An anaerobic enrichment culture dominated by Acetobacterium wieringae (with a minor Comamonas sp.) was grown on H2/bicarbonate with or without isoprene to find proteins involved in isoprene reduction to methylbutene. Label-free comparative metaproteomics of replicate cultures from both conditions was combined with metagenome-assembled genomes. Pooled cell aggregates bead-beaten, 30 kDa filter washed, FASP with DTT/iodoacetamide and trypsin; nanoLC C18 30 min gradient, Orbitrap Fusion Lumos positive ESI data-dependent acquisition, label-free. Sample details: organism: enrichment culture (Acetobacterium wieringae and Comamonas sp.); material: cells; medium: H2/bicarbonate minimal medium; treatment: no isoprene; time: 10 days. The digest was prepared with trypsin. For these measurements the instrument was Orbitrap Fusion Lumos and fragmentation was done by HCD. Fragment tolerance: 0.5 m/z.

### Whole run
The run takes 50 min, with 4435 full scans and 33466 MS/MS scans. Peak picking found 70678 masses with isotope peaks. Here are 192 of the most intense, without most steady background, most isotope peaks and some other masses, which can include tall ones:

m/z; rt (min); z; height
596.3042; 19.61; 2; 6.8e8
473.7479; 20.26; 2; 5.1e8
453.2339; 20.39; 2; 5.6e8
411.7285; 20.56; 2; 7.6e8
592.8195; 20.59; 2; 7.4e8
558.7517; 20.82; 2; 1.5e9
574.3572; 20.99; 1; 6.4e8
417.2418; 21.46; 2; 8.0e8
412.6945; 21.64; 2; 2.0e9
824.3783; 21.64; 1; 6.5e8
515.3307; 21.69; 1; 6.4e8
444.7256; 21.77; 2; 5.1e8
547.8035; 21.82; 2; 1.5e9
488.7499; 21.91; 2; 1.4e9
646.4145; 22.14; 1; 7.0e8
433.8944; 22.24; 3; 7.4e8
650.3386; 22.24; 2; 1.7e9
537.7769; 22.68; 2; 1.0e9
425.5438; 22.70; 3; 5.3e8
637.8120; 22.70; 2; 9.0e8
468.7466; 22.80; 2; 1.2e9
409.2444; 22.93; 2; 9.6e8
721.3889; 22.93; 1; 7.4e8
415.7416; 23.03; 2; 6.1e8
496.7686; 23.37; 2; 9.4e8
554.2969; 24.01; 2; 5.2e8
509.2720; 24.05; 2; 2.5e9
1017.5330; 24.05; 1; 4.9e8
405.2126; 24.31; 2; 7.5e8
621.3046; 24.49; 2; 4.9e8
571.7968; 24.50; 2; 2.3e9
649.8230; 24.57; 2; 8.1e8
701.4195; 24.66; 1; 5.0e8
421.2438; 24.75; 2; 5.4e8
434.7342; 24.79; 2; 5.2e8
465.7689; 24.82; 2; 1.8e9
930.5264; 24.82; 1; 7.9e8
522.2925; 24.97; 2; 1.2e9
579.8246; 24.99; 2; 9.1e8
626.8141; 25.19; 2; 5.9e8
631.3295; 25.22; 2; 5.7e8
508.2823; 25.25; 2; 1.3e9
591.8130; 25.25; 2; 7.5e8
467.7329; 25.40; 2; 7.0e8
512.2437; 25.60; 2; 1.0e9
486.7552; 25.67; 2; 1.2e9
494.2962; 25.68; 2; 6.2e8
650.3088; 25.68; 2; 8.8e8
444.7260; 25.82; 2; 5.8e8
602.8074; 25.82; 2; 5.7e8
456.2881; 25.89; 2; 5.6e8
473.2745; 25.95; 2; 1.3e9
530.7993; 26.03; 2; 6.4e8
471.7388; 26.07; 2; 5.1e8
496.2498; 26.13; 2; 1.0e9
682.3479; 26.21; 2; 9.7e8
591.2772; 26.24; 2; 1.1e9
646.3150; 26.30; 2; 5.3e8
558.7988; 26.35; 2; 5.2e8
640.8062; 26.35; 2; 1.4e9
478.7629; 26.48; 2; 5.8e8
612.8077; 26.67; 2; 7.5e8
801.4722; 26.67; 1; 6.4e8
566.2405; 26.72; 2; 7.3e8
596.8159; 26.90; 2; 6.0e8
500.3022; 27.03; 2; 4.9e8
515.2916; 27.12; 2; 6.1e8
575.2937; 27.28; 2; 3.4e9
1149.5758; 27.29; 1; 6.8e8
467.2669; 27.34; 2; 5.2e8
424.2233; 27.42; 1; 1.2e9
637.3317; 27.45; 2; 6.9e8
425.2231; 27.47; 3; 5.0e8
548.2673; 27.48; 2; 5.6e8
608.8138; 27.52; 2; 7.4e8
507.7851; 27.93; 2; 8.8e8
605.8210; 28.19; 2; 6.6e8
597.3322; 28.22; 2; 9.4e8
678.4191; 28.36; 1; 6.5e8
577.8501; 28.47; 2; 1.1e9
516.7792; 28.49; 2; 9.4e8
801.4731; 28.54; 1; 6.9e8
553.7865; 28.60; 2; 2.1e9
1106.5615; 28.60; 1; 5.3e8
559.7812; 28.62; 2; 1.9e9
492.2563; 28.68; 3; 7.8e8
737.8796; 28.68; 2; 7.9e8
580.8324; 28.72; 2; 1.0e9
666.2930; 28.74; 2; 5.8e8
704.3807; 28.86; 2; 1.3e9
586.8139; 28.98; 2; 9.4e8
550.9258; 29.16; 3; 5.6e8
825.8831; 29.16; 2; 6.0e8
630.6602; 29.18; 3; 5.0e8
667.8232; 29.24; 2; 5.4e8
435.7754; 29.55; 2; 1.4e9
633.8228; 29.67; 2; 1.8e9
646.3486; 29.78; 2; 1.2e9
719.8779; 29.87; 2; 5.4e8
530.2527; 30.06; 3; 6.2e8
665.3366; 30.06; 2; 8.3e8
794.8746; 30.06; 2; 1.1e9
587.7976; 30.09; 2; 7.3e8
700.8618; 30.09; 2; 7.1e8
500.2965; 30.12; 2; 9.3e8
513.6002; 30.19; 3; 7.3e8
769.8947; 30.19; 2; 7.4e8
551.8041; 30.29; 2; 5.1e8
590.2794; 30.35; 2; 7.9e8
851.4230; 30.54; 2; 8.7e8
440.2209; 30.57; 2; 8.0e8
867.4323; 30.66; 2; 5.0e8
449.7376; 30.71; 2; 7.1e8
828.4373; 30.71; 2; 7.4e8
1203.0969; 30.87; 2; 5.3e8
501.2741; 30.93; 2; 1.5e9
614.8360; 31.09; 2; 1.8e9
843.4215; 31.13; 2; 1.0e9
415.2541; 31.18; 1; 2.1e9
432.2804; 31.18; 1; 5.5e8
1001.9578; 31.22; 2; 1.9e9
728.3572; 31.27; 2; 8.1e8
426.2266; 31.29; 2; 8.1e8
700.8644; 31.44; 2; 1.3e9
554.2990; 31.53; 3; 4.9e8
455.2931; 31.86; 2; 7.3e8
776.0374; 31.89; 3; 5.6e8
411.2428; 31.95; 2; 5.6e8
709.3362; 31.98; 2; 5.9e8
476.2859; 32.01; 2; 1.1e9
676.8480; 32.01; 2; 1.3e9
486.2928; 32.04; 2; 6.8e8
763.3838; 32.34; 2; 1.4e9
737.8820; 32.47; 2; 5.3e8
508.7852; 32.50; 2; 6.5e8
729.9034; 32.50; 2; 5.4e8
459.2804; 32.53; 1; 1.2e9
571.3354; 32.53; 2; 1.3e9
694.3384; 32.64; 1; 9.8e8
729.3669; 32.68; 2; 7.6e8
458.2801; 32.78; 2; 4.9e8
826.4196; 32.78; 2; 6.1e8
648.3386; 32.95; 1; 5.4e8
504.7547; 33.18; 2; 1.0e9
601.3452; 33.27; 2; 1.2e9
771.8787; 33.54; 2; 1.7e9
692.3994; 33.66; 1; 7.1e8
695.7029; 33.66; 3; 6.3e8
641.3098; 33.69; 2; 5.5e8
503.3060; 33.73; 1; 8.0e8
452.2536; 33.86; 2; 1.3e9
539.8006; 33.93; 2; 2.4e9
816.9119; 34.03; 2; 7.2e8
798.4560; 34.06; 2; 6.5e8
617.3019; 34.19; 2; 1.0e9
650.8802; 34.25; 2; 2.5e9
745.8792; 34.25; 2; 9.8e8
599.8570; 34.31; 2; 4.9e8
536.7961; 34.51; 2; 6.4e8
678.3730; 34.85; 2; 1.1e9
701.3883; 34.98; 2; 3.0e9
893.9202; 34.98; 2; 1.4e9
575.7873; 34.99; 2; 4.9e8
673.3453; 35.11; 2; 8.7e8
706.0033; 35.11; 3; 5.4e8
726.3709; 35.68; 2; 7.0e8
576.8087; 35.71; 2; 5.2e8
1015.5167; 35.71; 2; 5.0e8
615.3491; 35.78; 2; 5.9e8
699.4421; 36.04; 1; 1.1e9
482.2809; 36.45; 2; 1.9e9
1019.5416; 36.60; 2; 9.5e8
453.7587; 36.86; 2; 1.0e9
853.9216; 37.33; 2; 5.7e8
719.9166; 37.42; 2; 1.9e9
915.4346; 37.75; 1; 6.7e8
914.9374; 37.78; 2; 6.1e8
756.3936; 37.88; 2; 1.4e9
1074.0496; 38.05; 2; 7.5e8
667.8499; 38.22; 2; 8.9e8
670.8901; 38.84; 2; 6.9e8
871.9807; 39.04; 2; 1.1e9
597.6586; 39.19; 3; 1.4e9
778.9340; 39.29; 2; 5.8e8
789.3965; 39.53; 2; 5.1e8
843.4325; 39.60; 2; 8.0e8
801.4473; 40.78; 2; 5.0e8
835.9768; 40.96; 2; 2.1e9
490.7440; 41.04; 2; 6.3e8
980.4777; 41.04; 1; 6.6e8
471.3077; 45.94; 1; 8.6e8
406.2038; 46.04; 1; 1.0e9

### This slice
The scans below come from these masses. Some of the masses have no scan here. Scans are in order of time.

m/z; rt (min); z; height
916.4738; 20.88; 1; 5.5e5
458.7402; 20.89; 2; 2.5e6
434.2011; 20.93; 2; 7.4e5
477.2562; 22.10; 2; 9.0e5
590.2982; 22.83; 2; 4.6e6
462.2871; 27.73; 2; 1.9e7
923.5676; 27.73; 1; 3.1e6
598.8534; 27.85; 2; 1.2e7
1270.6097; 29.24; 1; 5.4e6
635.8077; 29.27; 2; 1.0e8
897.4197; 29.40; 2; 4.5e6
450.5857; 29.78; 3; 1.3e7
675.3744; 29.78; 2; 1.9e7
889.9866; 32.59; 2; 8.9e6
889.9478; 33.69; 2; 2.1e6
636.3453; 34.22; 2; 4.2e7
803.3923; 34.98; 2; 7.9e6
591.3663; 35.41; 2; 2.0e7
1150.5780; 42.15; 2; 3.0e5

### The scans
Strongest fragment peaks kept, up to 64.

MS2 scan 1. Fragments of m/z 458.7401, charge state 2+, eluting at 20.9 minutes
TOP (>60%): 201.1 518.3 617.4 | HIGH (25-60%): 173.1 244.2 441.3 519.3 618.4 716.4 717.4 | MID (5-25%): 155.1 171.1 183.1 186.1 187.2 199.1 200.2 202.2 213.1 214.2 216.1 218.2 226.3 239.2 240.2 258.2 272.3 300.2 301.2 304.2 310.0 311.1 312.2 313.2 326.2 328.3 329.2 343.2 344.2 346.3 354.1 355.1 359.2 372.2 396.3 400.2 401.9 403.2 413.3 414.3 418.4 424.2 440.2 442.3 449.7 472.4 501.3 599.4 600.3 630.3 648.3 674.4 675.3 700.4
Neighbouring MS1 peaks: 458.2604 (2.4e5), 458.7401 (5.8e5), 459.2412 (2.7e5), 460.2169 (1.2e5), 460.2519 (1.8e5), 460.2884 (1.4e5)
Fragment matches:
| m/z | ion |
|---|---|
| 218.2 | y2 |
| 346.3 | y3 |
| 403.2 | y4 |
| 518.3 | y5 |
| 617.4 | y6 |
| 716.4 | y7 |
| 201.1 | b2 |
| 300.2 | b3 |
| 328.3 | y3-H2O |
| 501.3 | y5-NH3 |
| 183.1 | b2-H2O |
| 173.1 | a2 |
| 272.3 | a3 |
| 449.7 | p-H2O^2 |
| 519.3 | y5 iso1 |
| 618.4 | y6 iso1 |
| 717.4 | y7 iso1 |
ID: AEVVN(deam)GQAK
Certainty: near certain

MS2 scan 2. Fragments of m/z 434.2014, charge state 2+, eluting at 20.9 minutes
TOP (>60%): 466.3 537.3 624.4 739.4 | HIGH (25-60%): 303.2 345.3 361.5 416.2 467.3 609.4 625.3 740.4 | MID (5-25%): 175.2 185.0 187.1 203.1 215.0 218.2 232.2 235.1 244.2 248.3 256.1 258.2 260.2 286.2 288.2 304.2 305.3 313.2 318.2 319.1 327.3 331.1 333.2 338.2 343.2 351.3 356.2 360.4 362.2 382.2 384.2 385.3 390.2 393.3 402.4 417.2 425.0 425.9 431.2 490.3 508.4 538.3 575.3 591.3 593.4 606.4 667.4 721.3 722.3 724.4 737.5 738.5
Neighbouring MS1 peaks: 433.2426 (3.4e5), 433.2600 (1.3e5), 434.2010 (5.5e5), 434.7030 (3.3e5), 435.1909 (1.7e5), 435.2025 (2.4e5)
Fragment matches:
| m/z | ion |
|---|---|
| 175.2 | y1 |
| 232.2 | y2 |
| 303.2 | y3 |
| 466.3 | y4 |
| 537.3 | y5 |
| 624.4 | y6 |
| 739.4 | y7 |
| 244.2 | b3 |
| 331.1 | b4 |
| 286.2 | y3-NH3 |
| 606.4 | y6-H2O |
| 721.3 | y7-H2O |
| 313.2 | b4-H2O |
| 467.3 | y4 iso1 |
| 538.3 | y5 iso1 |
| 625.3 | y6 iso1 |
| 740.4 | y7 iso1 |
ID: GADSAYAGR
Certainty: near certain

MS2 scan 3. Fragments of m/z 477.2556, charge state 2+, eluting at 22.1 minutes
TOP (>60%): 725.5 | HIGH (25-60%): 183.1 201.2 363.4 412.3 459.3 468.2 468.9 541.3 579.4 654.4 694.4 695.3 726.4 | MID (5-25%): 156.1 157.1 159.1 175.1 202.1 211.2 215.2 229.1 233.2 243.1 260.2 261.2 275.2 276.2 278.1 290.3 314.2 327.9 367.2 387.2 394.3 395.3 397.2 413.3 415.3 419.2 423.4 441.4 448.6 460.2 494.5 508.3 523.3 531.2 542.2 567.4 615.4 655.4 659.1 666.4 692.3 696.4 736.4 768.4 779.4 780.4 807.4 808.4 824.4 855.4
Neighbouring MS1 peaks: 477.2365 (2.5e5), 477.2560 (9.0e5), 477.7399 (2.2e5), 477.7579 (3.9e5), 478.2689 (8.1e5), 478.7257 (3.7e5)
Fragment matches:
| m/z | ion |
|---|---|
| 275.2 | y3 |
| 412.3 | y4 |
| 541.3 | y5 |
| 654.4 | y6 |
| 327.9 | y6^2 |
| 725.5 | y7 |
| 363.4 | y7^2 |
| 824.4 | y8 |
| 229.1 | b2 |
| 736.4 | b7 |
| 807.4 | b8 |
| 394.3 | y4-H2O |
| 523.3 | y5-H2O |
| 211.2 | b2-H2O |
| 201.2 | a2 |
| 395.3 | b4-H2O or y4-NH3 |
| 468.2 | p-H2O^2 |
| 655.4 | y6 iso1 |
| 726.4 | y7 iso1 |
| 808.4 | b8 iso1 |
ID: EVALEHGAK
Certainty: near certain

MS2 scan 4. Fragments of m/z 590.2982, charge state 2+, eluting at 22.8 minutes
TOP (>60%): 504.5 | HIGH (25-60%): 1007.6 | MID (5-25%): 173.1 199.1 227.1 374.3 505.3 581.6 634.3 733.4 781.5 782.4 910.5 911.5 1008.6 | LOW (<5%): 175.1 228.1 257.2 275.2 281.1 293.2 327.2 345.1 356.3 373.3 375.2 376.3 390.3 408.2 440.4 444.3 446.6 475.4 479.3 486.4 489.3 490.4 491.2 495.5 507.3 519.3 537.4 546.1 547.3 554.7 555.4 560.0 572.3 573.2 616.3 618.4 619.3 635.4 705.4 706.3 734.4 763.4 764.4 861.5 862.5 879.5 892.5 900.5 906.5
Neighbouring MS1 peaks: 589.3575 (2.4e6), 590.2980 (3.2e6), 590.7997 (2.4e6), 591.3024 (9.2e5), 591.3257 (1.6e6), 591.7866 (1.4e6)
Fragment matches:
| m/z | ion |
|---|---|
| 275.2 | y2 |
| 374.3 | y3 |
| 489.3 | y4 |
| 618.4 | y5 |
| 781.5 | y6 |
| 910.5 | y7 |
| 1007.6 | y8 |
| 504.5 | y8^2 |
| 173.1 | b2 |
| 763.4 | y6-H2O |
| 892.5 | y7-H2O |
| 375.2 | y3 iso1 |
| 619.3 | y5 iso1 |
| 782.4 | y6 iso1 |
| 911.5 | y7 iso1 |
| 1008.6 | y8 iso1 |
ID: ATPEYEDVKK
Certainty: near certain

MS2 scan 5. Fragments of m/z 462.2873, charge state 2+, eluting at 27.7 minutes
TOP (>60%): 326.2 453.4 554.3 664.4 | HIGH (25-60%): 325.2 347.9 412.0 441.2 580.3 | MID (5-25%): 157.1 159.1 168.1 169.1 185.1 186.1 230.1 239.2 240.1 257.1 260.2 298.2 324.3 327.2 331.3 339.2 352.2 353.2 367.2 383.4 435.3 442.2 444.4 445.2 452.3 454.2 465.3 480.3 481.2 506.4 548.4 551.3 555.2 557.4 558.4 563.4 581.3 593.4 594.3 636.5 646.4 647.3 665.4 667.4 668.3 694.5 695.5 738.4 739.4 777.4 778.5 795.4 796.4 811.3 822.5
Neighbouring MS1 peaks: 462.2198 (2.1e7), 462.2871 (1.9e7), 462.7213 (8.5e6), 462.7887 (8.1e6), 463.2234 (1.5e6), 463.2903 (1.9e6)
Fragment matches:
| m/z | ion |
|---|---|
| 260.2 | y2 |
| 331.3 | y3 |
| 444.4 | y4 |
| 557.4 | y5 |
| 694.5 | y6 |
| 347.9 | y6^2 |
| 383.4 | y7^2 |
| 822.5 | y8 |
| 412.0 | y8^2 |
| 159.1 | b2 |
| 230.1 | b3 |
| 367.2 | b4 |
| 480.3 | b5 |
| 593.4 | b6 |
| 664.4 | b7 |
| 777.4 | b8 |
| 646.4 | b7-H2O |
| 452.3 | a5 |
| 636.5 | a7 |
| 453.4 | p-H2O^2 |
| 445.2 | y4 iso1 |
| 481.2 | b5 iso1 |
| 558.4 | y5 iso1 |
| 594.3 | b6 iso1 |
| 665.4 | b7 iso1 |
| 695.5 | y6 iso1 |
| 778.5 | b8 iso1 |
ID: TGAHILAIK
Certainty: near certain

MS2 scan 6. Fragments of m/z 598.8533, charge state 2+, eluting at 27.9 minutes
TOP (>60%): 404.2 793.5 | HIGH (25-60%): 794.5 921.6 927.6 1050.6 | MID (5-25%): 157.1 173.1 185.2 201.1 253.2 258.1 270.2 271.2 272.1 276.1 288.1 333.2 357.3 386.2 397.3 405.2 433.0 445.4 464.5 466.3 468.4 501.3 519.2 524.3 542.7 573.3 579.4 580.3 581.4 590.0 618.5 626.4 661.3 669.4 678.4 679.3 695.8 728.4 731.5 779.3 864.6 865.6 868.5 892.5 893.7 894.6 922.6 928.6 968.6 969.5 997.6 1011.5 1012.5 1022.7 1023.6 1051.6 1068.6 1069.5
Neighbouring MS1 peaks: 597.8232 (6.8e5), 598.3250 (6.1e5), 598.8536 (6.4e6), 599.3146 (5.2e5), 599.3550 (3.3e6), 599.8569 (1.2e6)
Fragment matches:
| m/z | ion |
|---|---|
| 276.1 | y2 |
| 333.2 | y3 |
| 404.2 | y4 |
| 519.2 | y5 |
| 731.5 | y7 |
| 927.6 | y9 |
| 464.5 | y9^2 |
| 270.2 | b2 |
| 466.3 | b4 |
| 579.4 | b5 |
| 678.4 | b6 |
| 793.5 | b7 |
| 864.6 | b8 |
| 921.6 | b9 |
| 1050.6 | b10 |
| 258.1 | y2-H2O |
| 386.2 | y4-H2O |
| 501.3 | y5-H2O |
| 253.2 | b2-NH3 |
| 893.7 | a9 |
| 590.0 | p-H2O^2 |
| 405.2 | y4 iso1 |
| 679.3 | b6 iso1 |
| 794.5 | b7 iso1 |
| 865.6 | b8 iso1 |
| 922.6 | b9 iso1 |
| 928.6 | y9 iso1 |
| 1051.6 | b10 iso1 |
ID: IRPVLVDAGEK
Certainty: near certain

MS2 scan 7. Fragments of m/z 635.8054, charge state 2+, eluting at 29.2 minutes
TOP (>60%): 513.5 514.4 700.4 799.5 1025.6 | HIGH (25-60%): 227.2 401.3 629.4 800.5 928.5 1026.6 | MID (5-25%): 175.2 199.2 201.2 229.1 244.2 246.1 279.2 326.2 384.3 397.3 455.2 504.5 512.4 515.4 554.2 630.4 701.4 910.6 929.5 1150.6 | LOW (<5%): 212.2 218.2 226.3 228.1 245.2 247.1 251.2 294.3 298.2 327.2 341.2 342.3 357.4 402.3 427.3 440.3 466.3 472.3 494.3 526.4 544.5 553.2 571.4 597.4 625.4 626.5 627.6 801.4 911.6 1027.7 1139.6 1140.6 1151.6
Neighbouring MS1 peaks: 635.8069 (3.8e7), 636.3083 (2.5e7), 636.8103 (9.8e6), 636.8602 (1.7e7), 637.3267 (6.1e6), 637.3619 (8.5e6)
Fragment matches:
| m/z | ion |
|---|---|
| 175.2 | y1 |
| 401.3 | y3 |
| 514.4 | y4 |
| 629.4 | y5 |
| 700.4 | y6 |
| 799.5 | y7 |
| 928.5 | y8 |
| 1025.6 | y9 |
| 513.5 | y9^2 |
| 1139.6 | y10 |
| 246.1 | b2 |
| 472.3 | b4 |
| 571.4 | b5 |
| 384.3 | y3-NH3 |
| 910.6 | y8-H2O |
| 229.1 | b2-NH3 |
| 326.2 | b3-NH3 |
| 455.2 | b4-NH3 |
| 553.2 | b5-H2O |
| 554.2 | b5-NH3 |
| 625.4 | b6-NH3 |
| 218.2 | a2 |
| 402.3 | y3 iso1 |
| 515.4 | y4 iso1 |
| 626.5 | b6-NH3 iso1 |
| 630.4 | y5 iso1 |
| 701.4 | y6 iso1 |
| 800.5 | y7 iso1 |
| 929.5 | y8 iso1 |
| 1026.6 | y9 iso1 |
| 1140.6 | y10 iso1 |
ID: MNPEVADIPER
Certainty: near certain

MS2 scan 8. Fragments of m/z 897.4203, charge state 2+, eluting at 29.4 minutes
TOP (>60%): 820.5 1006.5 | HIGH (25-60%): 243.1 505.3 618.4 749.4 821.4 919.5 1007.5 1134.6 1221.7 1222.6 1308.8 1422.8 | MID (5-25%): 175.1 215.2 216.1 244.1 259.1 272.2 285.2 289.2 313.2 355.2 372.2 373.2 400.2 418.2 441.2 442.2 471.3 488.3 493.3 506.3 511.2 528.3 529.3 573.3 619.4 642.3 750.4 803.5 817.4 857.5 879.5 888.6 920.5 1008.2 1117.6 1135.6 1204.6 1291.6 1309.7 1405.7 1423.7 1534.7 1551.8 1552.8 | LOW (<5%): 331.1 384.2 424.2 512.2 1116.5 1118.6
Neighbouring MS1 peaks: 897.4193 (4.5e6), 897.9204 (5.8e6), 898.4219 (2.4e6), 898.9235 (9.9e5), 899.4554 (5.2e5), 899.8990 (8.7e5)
Fragment matches:
| m/z | ion |
|---|---|
| 175.1 | y1 |
| 289.2 | y2 |
| 418.2 | y3 |
| 505.3 | y4 |
| 618.4 | y5 |
| 749.4 | y6 |
| 820.5 | y7 |
| 919.5 | y8 |
| 1006.5 | y9 |
| 1134.6 | y10 |
| 1221.7 | y11 |
| 1308.8 | y12 |
| 1422.8 | y13 |
| 1551.8 | y14 |
| 243.1 | b2 |
| 372.2 | b3 |
| 573.3 | b5 |
| 272.2 | y2-NH3 |
| 400.2 | y3-H2O |
| 488.3 | y4-NH3 |
| 803.5 | y7-NH3 |
| 1116.5 | y10-H2O |
| 1117.6 | y10-NH3 |
| 1204.6 | y11-NH3 |
| 1291.6 | y12-NH3 |
| 1405.7 | y13-NH3 |
| 1534.7 | y14-NH3 |
| 355.2 | b3-NH3 |
| 642.3 | b6-H2O |
| 857.5 | b8-H2O |
| 215.2 | a2 |
| 888.6 | p-H2O^2 |
| 506.3 | y4 iso1 |
| 619.4 | y5 iso1 |
| 750.4 | y6 iso1 |
| 821.4 | y7 iso1 |
| 920.5 | y8 iso1 |
| 1007.5 | y9 iso1 |
| 1118.6 | y10-NH3 iso1 |
| 1135.6 | y10 iso1 |
| 1222.6 | y11 iso1 |
| 1309.7 | y12 iso1 |
| 1423.7 | y13 iso1 |
| 1552.8 | y14 iso1 |
ID: IEENSSQSVAMLSENR
Certainty: near certain

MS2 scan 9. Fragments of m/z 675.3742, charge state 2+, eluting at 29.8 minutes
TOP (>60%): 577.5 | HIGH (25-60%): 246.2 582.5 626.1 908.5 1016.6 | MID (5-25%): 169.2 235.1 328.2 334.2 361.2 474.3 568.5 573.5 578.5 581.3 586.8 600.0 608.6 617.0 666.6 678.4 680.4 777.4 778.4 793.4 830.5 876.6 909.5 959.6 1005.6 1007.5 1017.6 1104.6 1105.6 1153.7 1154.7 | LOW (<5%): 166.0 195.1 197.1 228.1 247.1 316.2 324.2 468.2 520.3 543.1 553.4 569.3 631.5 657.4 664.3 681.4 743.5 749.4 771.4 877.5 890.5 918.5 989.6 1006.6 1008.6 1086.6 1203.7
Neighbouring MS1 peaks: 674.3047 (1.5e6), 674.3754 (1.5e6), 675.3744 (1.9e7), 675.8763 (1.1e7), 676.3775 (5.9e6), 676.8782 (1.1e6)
Fragment matches:
| m/z | ion |
|---|---|
| 246.2 | y2 |
| 361.2 | y3 |
| 474.3 | y4 |
| 573.5 | y5 |
| 743.5 | y7 |
| 830.5 | y8 |
| 959.6 | y9 |
| 1016.6 | y10 |
| 1153.7 | y11 |
| 577.5 | y11^2 |
| 626.1 | y12^2 |
| 197.1 | b2 |
| 334.2 | b3 |
| 520.3 | b5 |
| 664.3 | b7 |
| 777.4 | b8 |
| 876.6 | b9 |
| 989.6 | b10 |
| 1104.6 | b11 |
| 1203.7 | b12 |
| 228.1 | y2-H2O |
| 617.0 | y12-H2O^2 |
| 316.2 | b3-H2O |
| 1086.6 | b11-H2O |
| 169.2 | a2 |
| 749.4 | a8 |
| 666.6 | p-H2O^2 |
| 778.4 | b8 iso1 |
| 877.5 | b9 iso1 |
| 1017.6 | y10 iso1 |
| 1105.6 | b11 iso1 |
| 1154.7 | y11 iso1 |
ID: VPHGESGIVLDVK
Certainty: near certain

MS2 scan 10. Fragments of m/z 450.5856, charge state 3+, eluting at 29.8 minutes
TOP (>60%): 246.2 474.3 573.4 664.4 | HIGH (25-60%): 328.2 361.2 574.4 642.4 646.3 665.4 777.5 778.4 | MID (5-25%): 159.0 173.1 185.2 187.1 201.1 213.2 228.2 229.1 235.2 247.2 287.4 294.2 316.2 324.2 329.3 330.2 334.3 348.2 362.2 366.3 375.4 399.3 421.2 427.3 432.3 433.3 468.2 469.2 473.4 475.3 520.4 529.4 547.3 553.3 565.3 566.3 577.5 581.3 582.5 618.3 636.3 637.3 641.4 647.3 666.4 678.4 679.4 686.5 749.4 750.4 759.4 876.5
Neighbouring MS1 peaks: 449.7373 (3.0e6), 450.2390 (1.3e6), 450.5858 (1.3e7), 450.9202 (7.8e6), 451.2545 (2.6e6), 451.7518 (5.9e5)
The same neutral mass as scan 9, at another charge and at about the same time. Shared peaks include that scan's b7, b8, b9, y2, y3, y4, y5 and y11^2.
Fragment matches:
| m/z | ion |
|---|---|
| 246.2 | y2 |
| 361.2 | y3 |
| 474.3 | y4 |
| 573.4 | y5 |
| 287.4 | y5^2 |
| 686.5 | y6 |
| 577.5 | y11^2 |
| 334.3 | b3 |
| 520.4 | b5 |
| 664.4 | b7 |
| 777.5 | b8 |
| 876.5 | b9 |
| 228.2 | y2-H2O |
| 316.2 | b3-H2O |
| 646.3 | b7-H2O |
| 759.4 | b8-H2O |
| 362.2 | y3 iso1 |
| 475.3 | y4 iso1 |
| 574.4 | y5 iso1 |
| 647.3 | b7-H2O iso1 |
| 665.4 | b7 iso1 |
| 778.4 | b8 iso1 |
ID: VPHGESGIVLDVK
Certainty: near certain

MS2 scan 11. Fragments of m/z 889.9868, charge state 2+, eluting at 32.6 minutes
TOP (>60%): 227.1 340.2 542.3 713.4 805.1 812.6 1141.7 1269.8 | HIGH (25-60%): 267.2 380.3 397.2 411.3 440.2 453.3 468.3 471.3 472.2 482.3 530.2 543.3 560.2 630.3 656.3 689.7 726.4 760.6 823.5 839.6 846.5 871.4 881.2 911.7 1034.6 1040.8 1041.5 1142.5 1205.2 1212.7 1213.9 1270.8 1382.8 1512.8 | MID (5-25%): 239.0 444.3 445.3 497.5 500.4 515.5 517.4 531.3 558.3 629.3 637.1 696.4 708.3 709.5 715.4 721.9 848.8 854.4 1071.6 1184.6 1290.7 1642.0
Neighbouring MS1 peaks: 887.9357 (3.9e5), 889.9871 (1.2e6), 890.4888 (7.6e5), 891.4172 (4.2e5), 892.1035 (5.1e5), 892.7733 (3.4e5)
Fragment matches:
| m/z | ion |
|---|---|
| 445.3 | y4 |
| 542.3 | y5 |
| 656.3 | y6 |
| 713.4 | y7 |
| 812.6 | y8 |
| 911.7 | y9 |
| 1040.8 | y10 |
| 1141.7 | y11 |
| 1212.7 | y12 |
| 1269.8 | y13 |
| 1382.8 | y14 |
| 805.1 | y16^2 |
| 397.2 | b4 |
| 696.4 | y7-NH3 |
| 380.3 | b4-NH3 |
| 482.3 | a5 |
| 881.2 | p-H2O^2 |
| 1142.5 | y11 iso1 |
| 1270.8 | y13 iso1 |
ID: VAPELGATEVVGNPNIAK
Certainty: near certain

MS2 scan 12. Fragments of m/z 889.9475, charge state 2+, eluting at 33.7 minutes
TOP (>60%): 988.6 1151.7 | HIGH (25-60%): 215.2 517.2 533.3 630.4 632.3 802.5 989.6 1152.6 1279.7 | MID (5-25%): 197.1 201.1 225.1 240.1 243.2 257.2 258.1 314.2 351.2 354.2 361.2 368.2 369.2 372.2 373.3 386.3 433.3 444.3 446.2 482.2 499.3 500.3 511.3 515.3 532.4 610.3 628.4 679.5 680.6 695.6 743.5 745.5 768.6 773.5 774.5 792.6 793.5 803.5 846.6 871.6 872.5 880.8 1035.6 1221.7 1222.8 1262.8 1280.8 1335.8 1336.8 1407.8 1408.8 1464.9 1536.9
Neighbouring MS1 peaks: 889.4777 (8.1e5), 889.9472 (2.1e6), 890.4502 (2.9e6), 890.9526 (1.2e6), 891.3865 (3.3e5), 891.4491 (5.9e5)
Fragment matches:
| m/z | ion |
|---|---|
| 361.2 | y3 |
| 533.3 | y5 |
| 632.3 | y6 |
| 745.5 | y7 |
| 802.5 | y8 |
| 988.6 | y10 |
| 1151.7 | y11 |
| 1279.7 | y12 |
| 1407.8 | y13 |
| 1536.9 | y14 |
| 243.2 | b2 |
| 372.2 | b3 |
| 500.3 | b4 |
| 628.4 | b5 |
| 515.3 | y5-H2O |
| 225.1 | b2-H2O |
| 354.2 | b3-H2O |
| 482.2 | b4-H2O |
| 610.3 | b5-H2O |
| 773.5 | b6-H2O |
| 774.5 | b6-NH3 |
| 215.2 | a2 |
| 803.5 | y8 iso1 |
| 989.6 | y10 iso1 |
| 1152.6 | y11 iso1 |
| 1280.8 | y12 iso1 |
| 1408.8 | y13 iso1 |
ID: EIEQQYVSGLVTAGER
Certainty: near certain

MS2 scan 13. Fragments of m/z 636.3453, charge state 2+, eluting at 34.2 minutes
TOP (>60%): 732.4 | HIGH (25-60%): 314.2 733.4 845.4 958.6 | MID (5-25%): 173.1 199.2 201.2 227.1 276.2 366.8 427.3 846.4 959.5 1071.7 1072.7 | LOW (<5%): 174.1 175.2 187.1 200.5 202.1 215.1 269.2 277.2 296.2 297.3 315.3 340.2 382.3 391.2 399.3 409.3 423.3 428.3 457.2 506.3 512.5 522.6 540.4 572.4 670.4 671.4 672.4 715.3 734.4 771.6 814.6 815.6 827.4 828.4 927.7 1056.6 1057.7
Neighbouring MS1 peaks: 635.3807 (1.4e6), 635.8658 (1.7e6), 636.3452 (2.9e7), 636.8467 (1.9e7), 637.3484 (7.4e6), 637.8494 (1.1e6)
Fragment matches:
| m/z | ion |
|---|---|
| 175.2 | y1 |
| 276.2 | y2 |
| 391.2 | y3 |
| 506.3 | y4 |
| 732.4 | y6 |
| 366.8 | y6^2 |
| 845.4 | y7 |
| 423.3 | y7^2 |
| 958.6 | y8 |
| 1071.7 | y9 |
| 201.2 | b2 |
| 314.2 | b3 |
| 427.3 | b4 |
| 715.3 | y6-NH3 |
| 296.2 | b3-H2O |
| 409.3 | b4-H2O |
| 173.1 | a2 |
| 399.3 | a4 |
| 428.3 | b4 iso1 |
| 733.4 | y6 iso1 |
| 846.4 | y7 iso1 |
| 959.5 | y8 iso1 |
| 1072.7 | y9 iso1 |
ID: SIIIIPEDDTR
Certainty: near certain

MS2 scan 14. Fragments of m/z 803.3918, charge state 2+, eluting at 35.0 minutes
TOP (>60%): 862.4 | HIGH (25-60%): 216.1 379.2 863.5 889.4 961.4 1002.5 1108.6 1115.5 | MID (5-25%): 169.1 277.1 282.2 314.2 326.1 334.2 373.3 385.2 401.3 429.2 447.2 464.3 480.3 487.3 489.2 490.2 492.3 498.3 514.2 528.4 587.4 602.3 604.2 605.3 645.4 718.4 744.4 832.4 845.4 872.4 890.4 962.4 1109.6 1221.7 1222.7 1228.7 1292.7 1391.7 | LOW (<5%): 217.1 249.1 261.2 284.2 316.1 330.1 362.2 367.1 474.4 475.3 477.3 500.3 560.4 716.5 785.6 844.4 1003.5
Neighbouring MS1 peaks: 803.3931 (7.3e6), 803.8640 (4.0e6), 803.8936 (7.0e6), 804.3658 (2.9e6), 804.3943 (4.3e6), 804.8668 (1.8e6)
Fragment matches:
| m/z | ion |
|---|---|
| 373.3 | y3 |
| 487.3 | y4 |
| 602.3 | y5 |
| 862.4 | y7 |
| 961.4 | y8 |
| 1108.6 | y9 |
| 1221.7 | y10 |
| 1292.7 | y11 |
| 314.2 | b3 |
| 385.2 | b4 |
| 498.3 | b5 |
| 645.4 | b6 |
| 744.4 | b7 |
| 844.4 | y7-H2O |
| 845.4 | y7-NH3 |
| 367.1 | b4-H2O |
| 480.3 | b5-H2O |
| 716.5 | a7 |
| 863.5 | y7 iso1 |
| 962.4 | y8 iso1 |
| 1109.6 | y9 iso1 |
| 1222.7 | y10 iso1 |
ID: TDPALFVPYDNPEK
Certainty: near certain

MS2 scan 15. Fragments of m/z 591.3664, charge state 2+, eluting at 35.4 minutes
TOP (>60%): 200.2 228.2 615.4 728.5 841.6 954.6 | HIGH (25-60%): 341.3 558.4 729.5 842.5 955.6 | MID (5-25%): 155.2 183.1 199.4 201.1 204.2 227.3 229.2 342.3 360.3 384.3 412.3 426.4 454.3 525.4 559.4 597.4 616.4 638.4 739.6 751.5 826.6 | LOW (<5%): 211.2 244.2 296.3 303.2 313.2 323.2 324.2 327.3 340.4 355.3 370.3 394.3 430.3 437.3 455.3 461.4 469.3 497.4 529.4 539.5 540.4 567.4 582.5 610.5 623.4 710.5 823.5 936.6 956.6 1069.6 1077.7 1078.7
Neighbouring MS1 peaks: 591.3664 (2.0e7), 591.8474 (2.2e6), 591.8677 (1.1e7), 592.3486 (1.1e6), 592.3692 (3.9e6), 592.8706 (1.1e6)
Fragment matches:
| m/z | ion |
|---|---|
| 204.2 | y2 |
| 303.2 | y3 |
| 360.3 | y4 |
| 461.4 | y5 |
| 558.4 | y6 |
| 615.4 | y7 |
| 728.5 | y8 |
| 841.6 | y9 |
| 954.6 | y10 |
| 228.2 | b2 |
| 341.3 | b3 |
| 454.3 | b4 |
| 567.4 | b5 |
| 597.4 | y7-H2O |
| 710.5 | y8-H2O |
| 823.5 | y9-H2O |
| 412.3 | y9-H2O^2 |
| 936.6 | y10-H2O |
| 211.2 | b2-NH3 |
| 323.2 | b3-H2O |
| 324.2 | b3-NH3 |
| 437.3 | b4-NH3 |
| 200.2 | a2 |
| 313.2 | a3 |
| 426.4 | a4 |
| 539.5 | a5 |
| 582.5 | p-H2O^2 |
| 455.3 | b4 iso1 |
| 559.4 | y6 iso1 |
| 616.4 | y7 iso1 |
| 729.5 | y8 iso1 |
| 842.5 | y9 iso1 |
| 955.6 | y10 iso1 |
ID: NIILIGPTGVGK
Certainty: near certain

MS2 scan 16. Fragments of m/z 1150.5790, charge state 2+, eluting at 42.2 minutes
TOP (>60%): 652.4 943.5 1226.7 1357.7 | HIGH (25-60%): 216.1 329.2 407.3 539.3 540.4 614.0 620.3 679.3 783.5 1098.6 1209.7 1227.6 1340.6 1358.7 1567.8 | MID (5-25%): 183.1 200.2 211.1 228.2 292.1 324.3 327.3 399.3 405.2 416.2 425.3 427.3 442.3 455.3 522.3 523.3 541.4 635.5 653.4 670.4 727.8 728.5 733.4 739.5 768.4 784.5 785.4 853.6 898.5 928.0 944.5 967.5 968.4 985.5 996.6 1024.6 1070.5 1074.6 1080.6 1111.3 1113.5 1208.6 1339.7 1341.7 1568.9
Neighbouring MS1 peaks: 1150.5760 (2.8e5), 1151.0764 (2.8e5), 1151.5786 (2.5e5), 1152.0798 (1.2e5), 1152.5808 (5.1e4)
Fragment matches:
| m/z | ion |
|---|---|
| 292.1 | y3 |
| 405.2 | y4 |
| 620.3 | y6 |
| 733.4 | y7 |
| 943.5 | y9 |
| 1074.6 | y10 |
| 898.5 | b9 |
| 985.5 | b10 |
| 1098.6 | b11 |
| 1226.7 | b12 |
| 1357.7 | b13 |
| 1567.8 | b15 |
| 522.3 | b6-H2O |
| 967.5 | b10-H2O |
| 1080.6 | b11-H2O |
| 1208.6 | b12-H2O |
| 1209.7 | b12-NH3 |
| 1339.7 | b13-H2O |
| 1340.6 | b13-NH3 |
| 327.3 | a4 |
| 944.5 | y9 iso1 |
| 1227.6 | b12 iso1 |
| 1341.7 | b13-NH3 iso1 |
| 1358.7 | b13 iso1 |
| 1568.9 | b15 iso1 |
ID: LAGLGQNDESLQMPIITNISGE
Certainty: very likely

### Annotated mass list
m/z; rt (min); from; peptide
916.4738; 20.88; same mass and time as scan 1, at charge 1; AEVVN(deam)GQAK
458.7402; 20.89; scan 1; AEVVN(deam)GQAK
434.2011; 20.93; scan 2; GADSAYAGR
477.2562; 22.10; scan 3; EVALEHGAK
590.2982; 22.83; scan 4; ATPEYEDVKK
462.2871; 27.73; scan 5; TGAHILAIK
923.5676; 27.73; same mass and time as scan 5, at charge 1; TGAHILAIK
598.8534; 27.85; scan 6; IRPVLVDAGEK
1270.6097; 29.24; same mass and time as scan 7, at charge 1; MNPEVADIPER
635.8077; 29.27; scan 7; MNPEVADIPER
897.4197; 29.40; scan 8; IEENSSQSVAMLSENR
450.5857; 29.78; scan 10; VPHGESGIVLDVK
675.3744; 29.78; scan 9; VPHGESGIVLDVK
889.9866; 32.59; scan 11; VAPELGATEVVGNPNIAK
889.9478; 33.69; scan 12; EIEQQYVSGLVTAGER
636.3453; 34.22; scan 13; SIIIIPEDDTR
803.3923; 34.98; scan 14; TDPALFVPYDNPEK
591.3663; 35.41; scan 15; NIILIGPTGVGK
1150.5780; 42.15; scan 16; LAGLGQNDESLQMPIITNISGE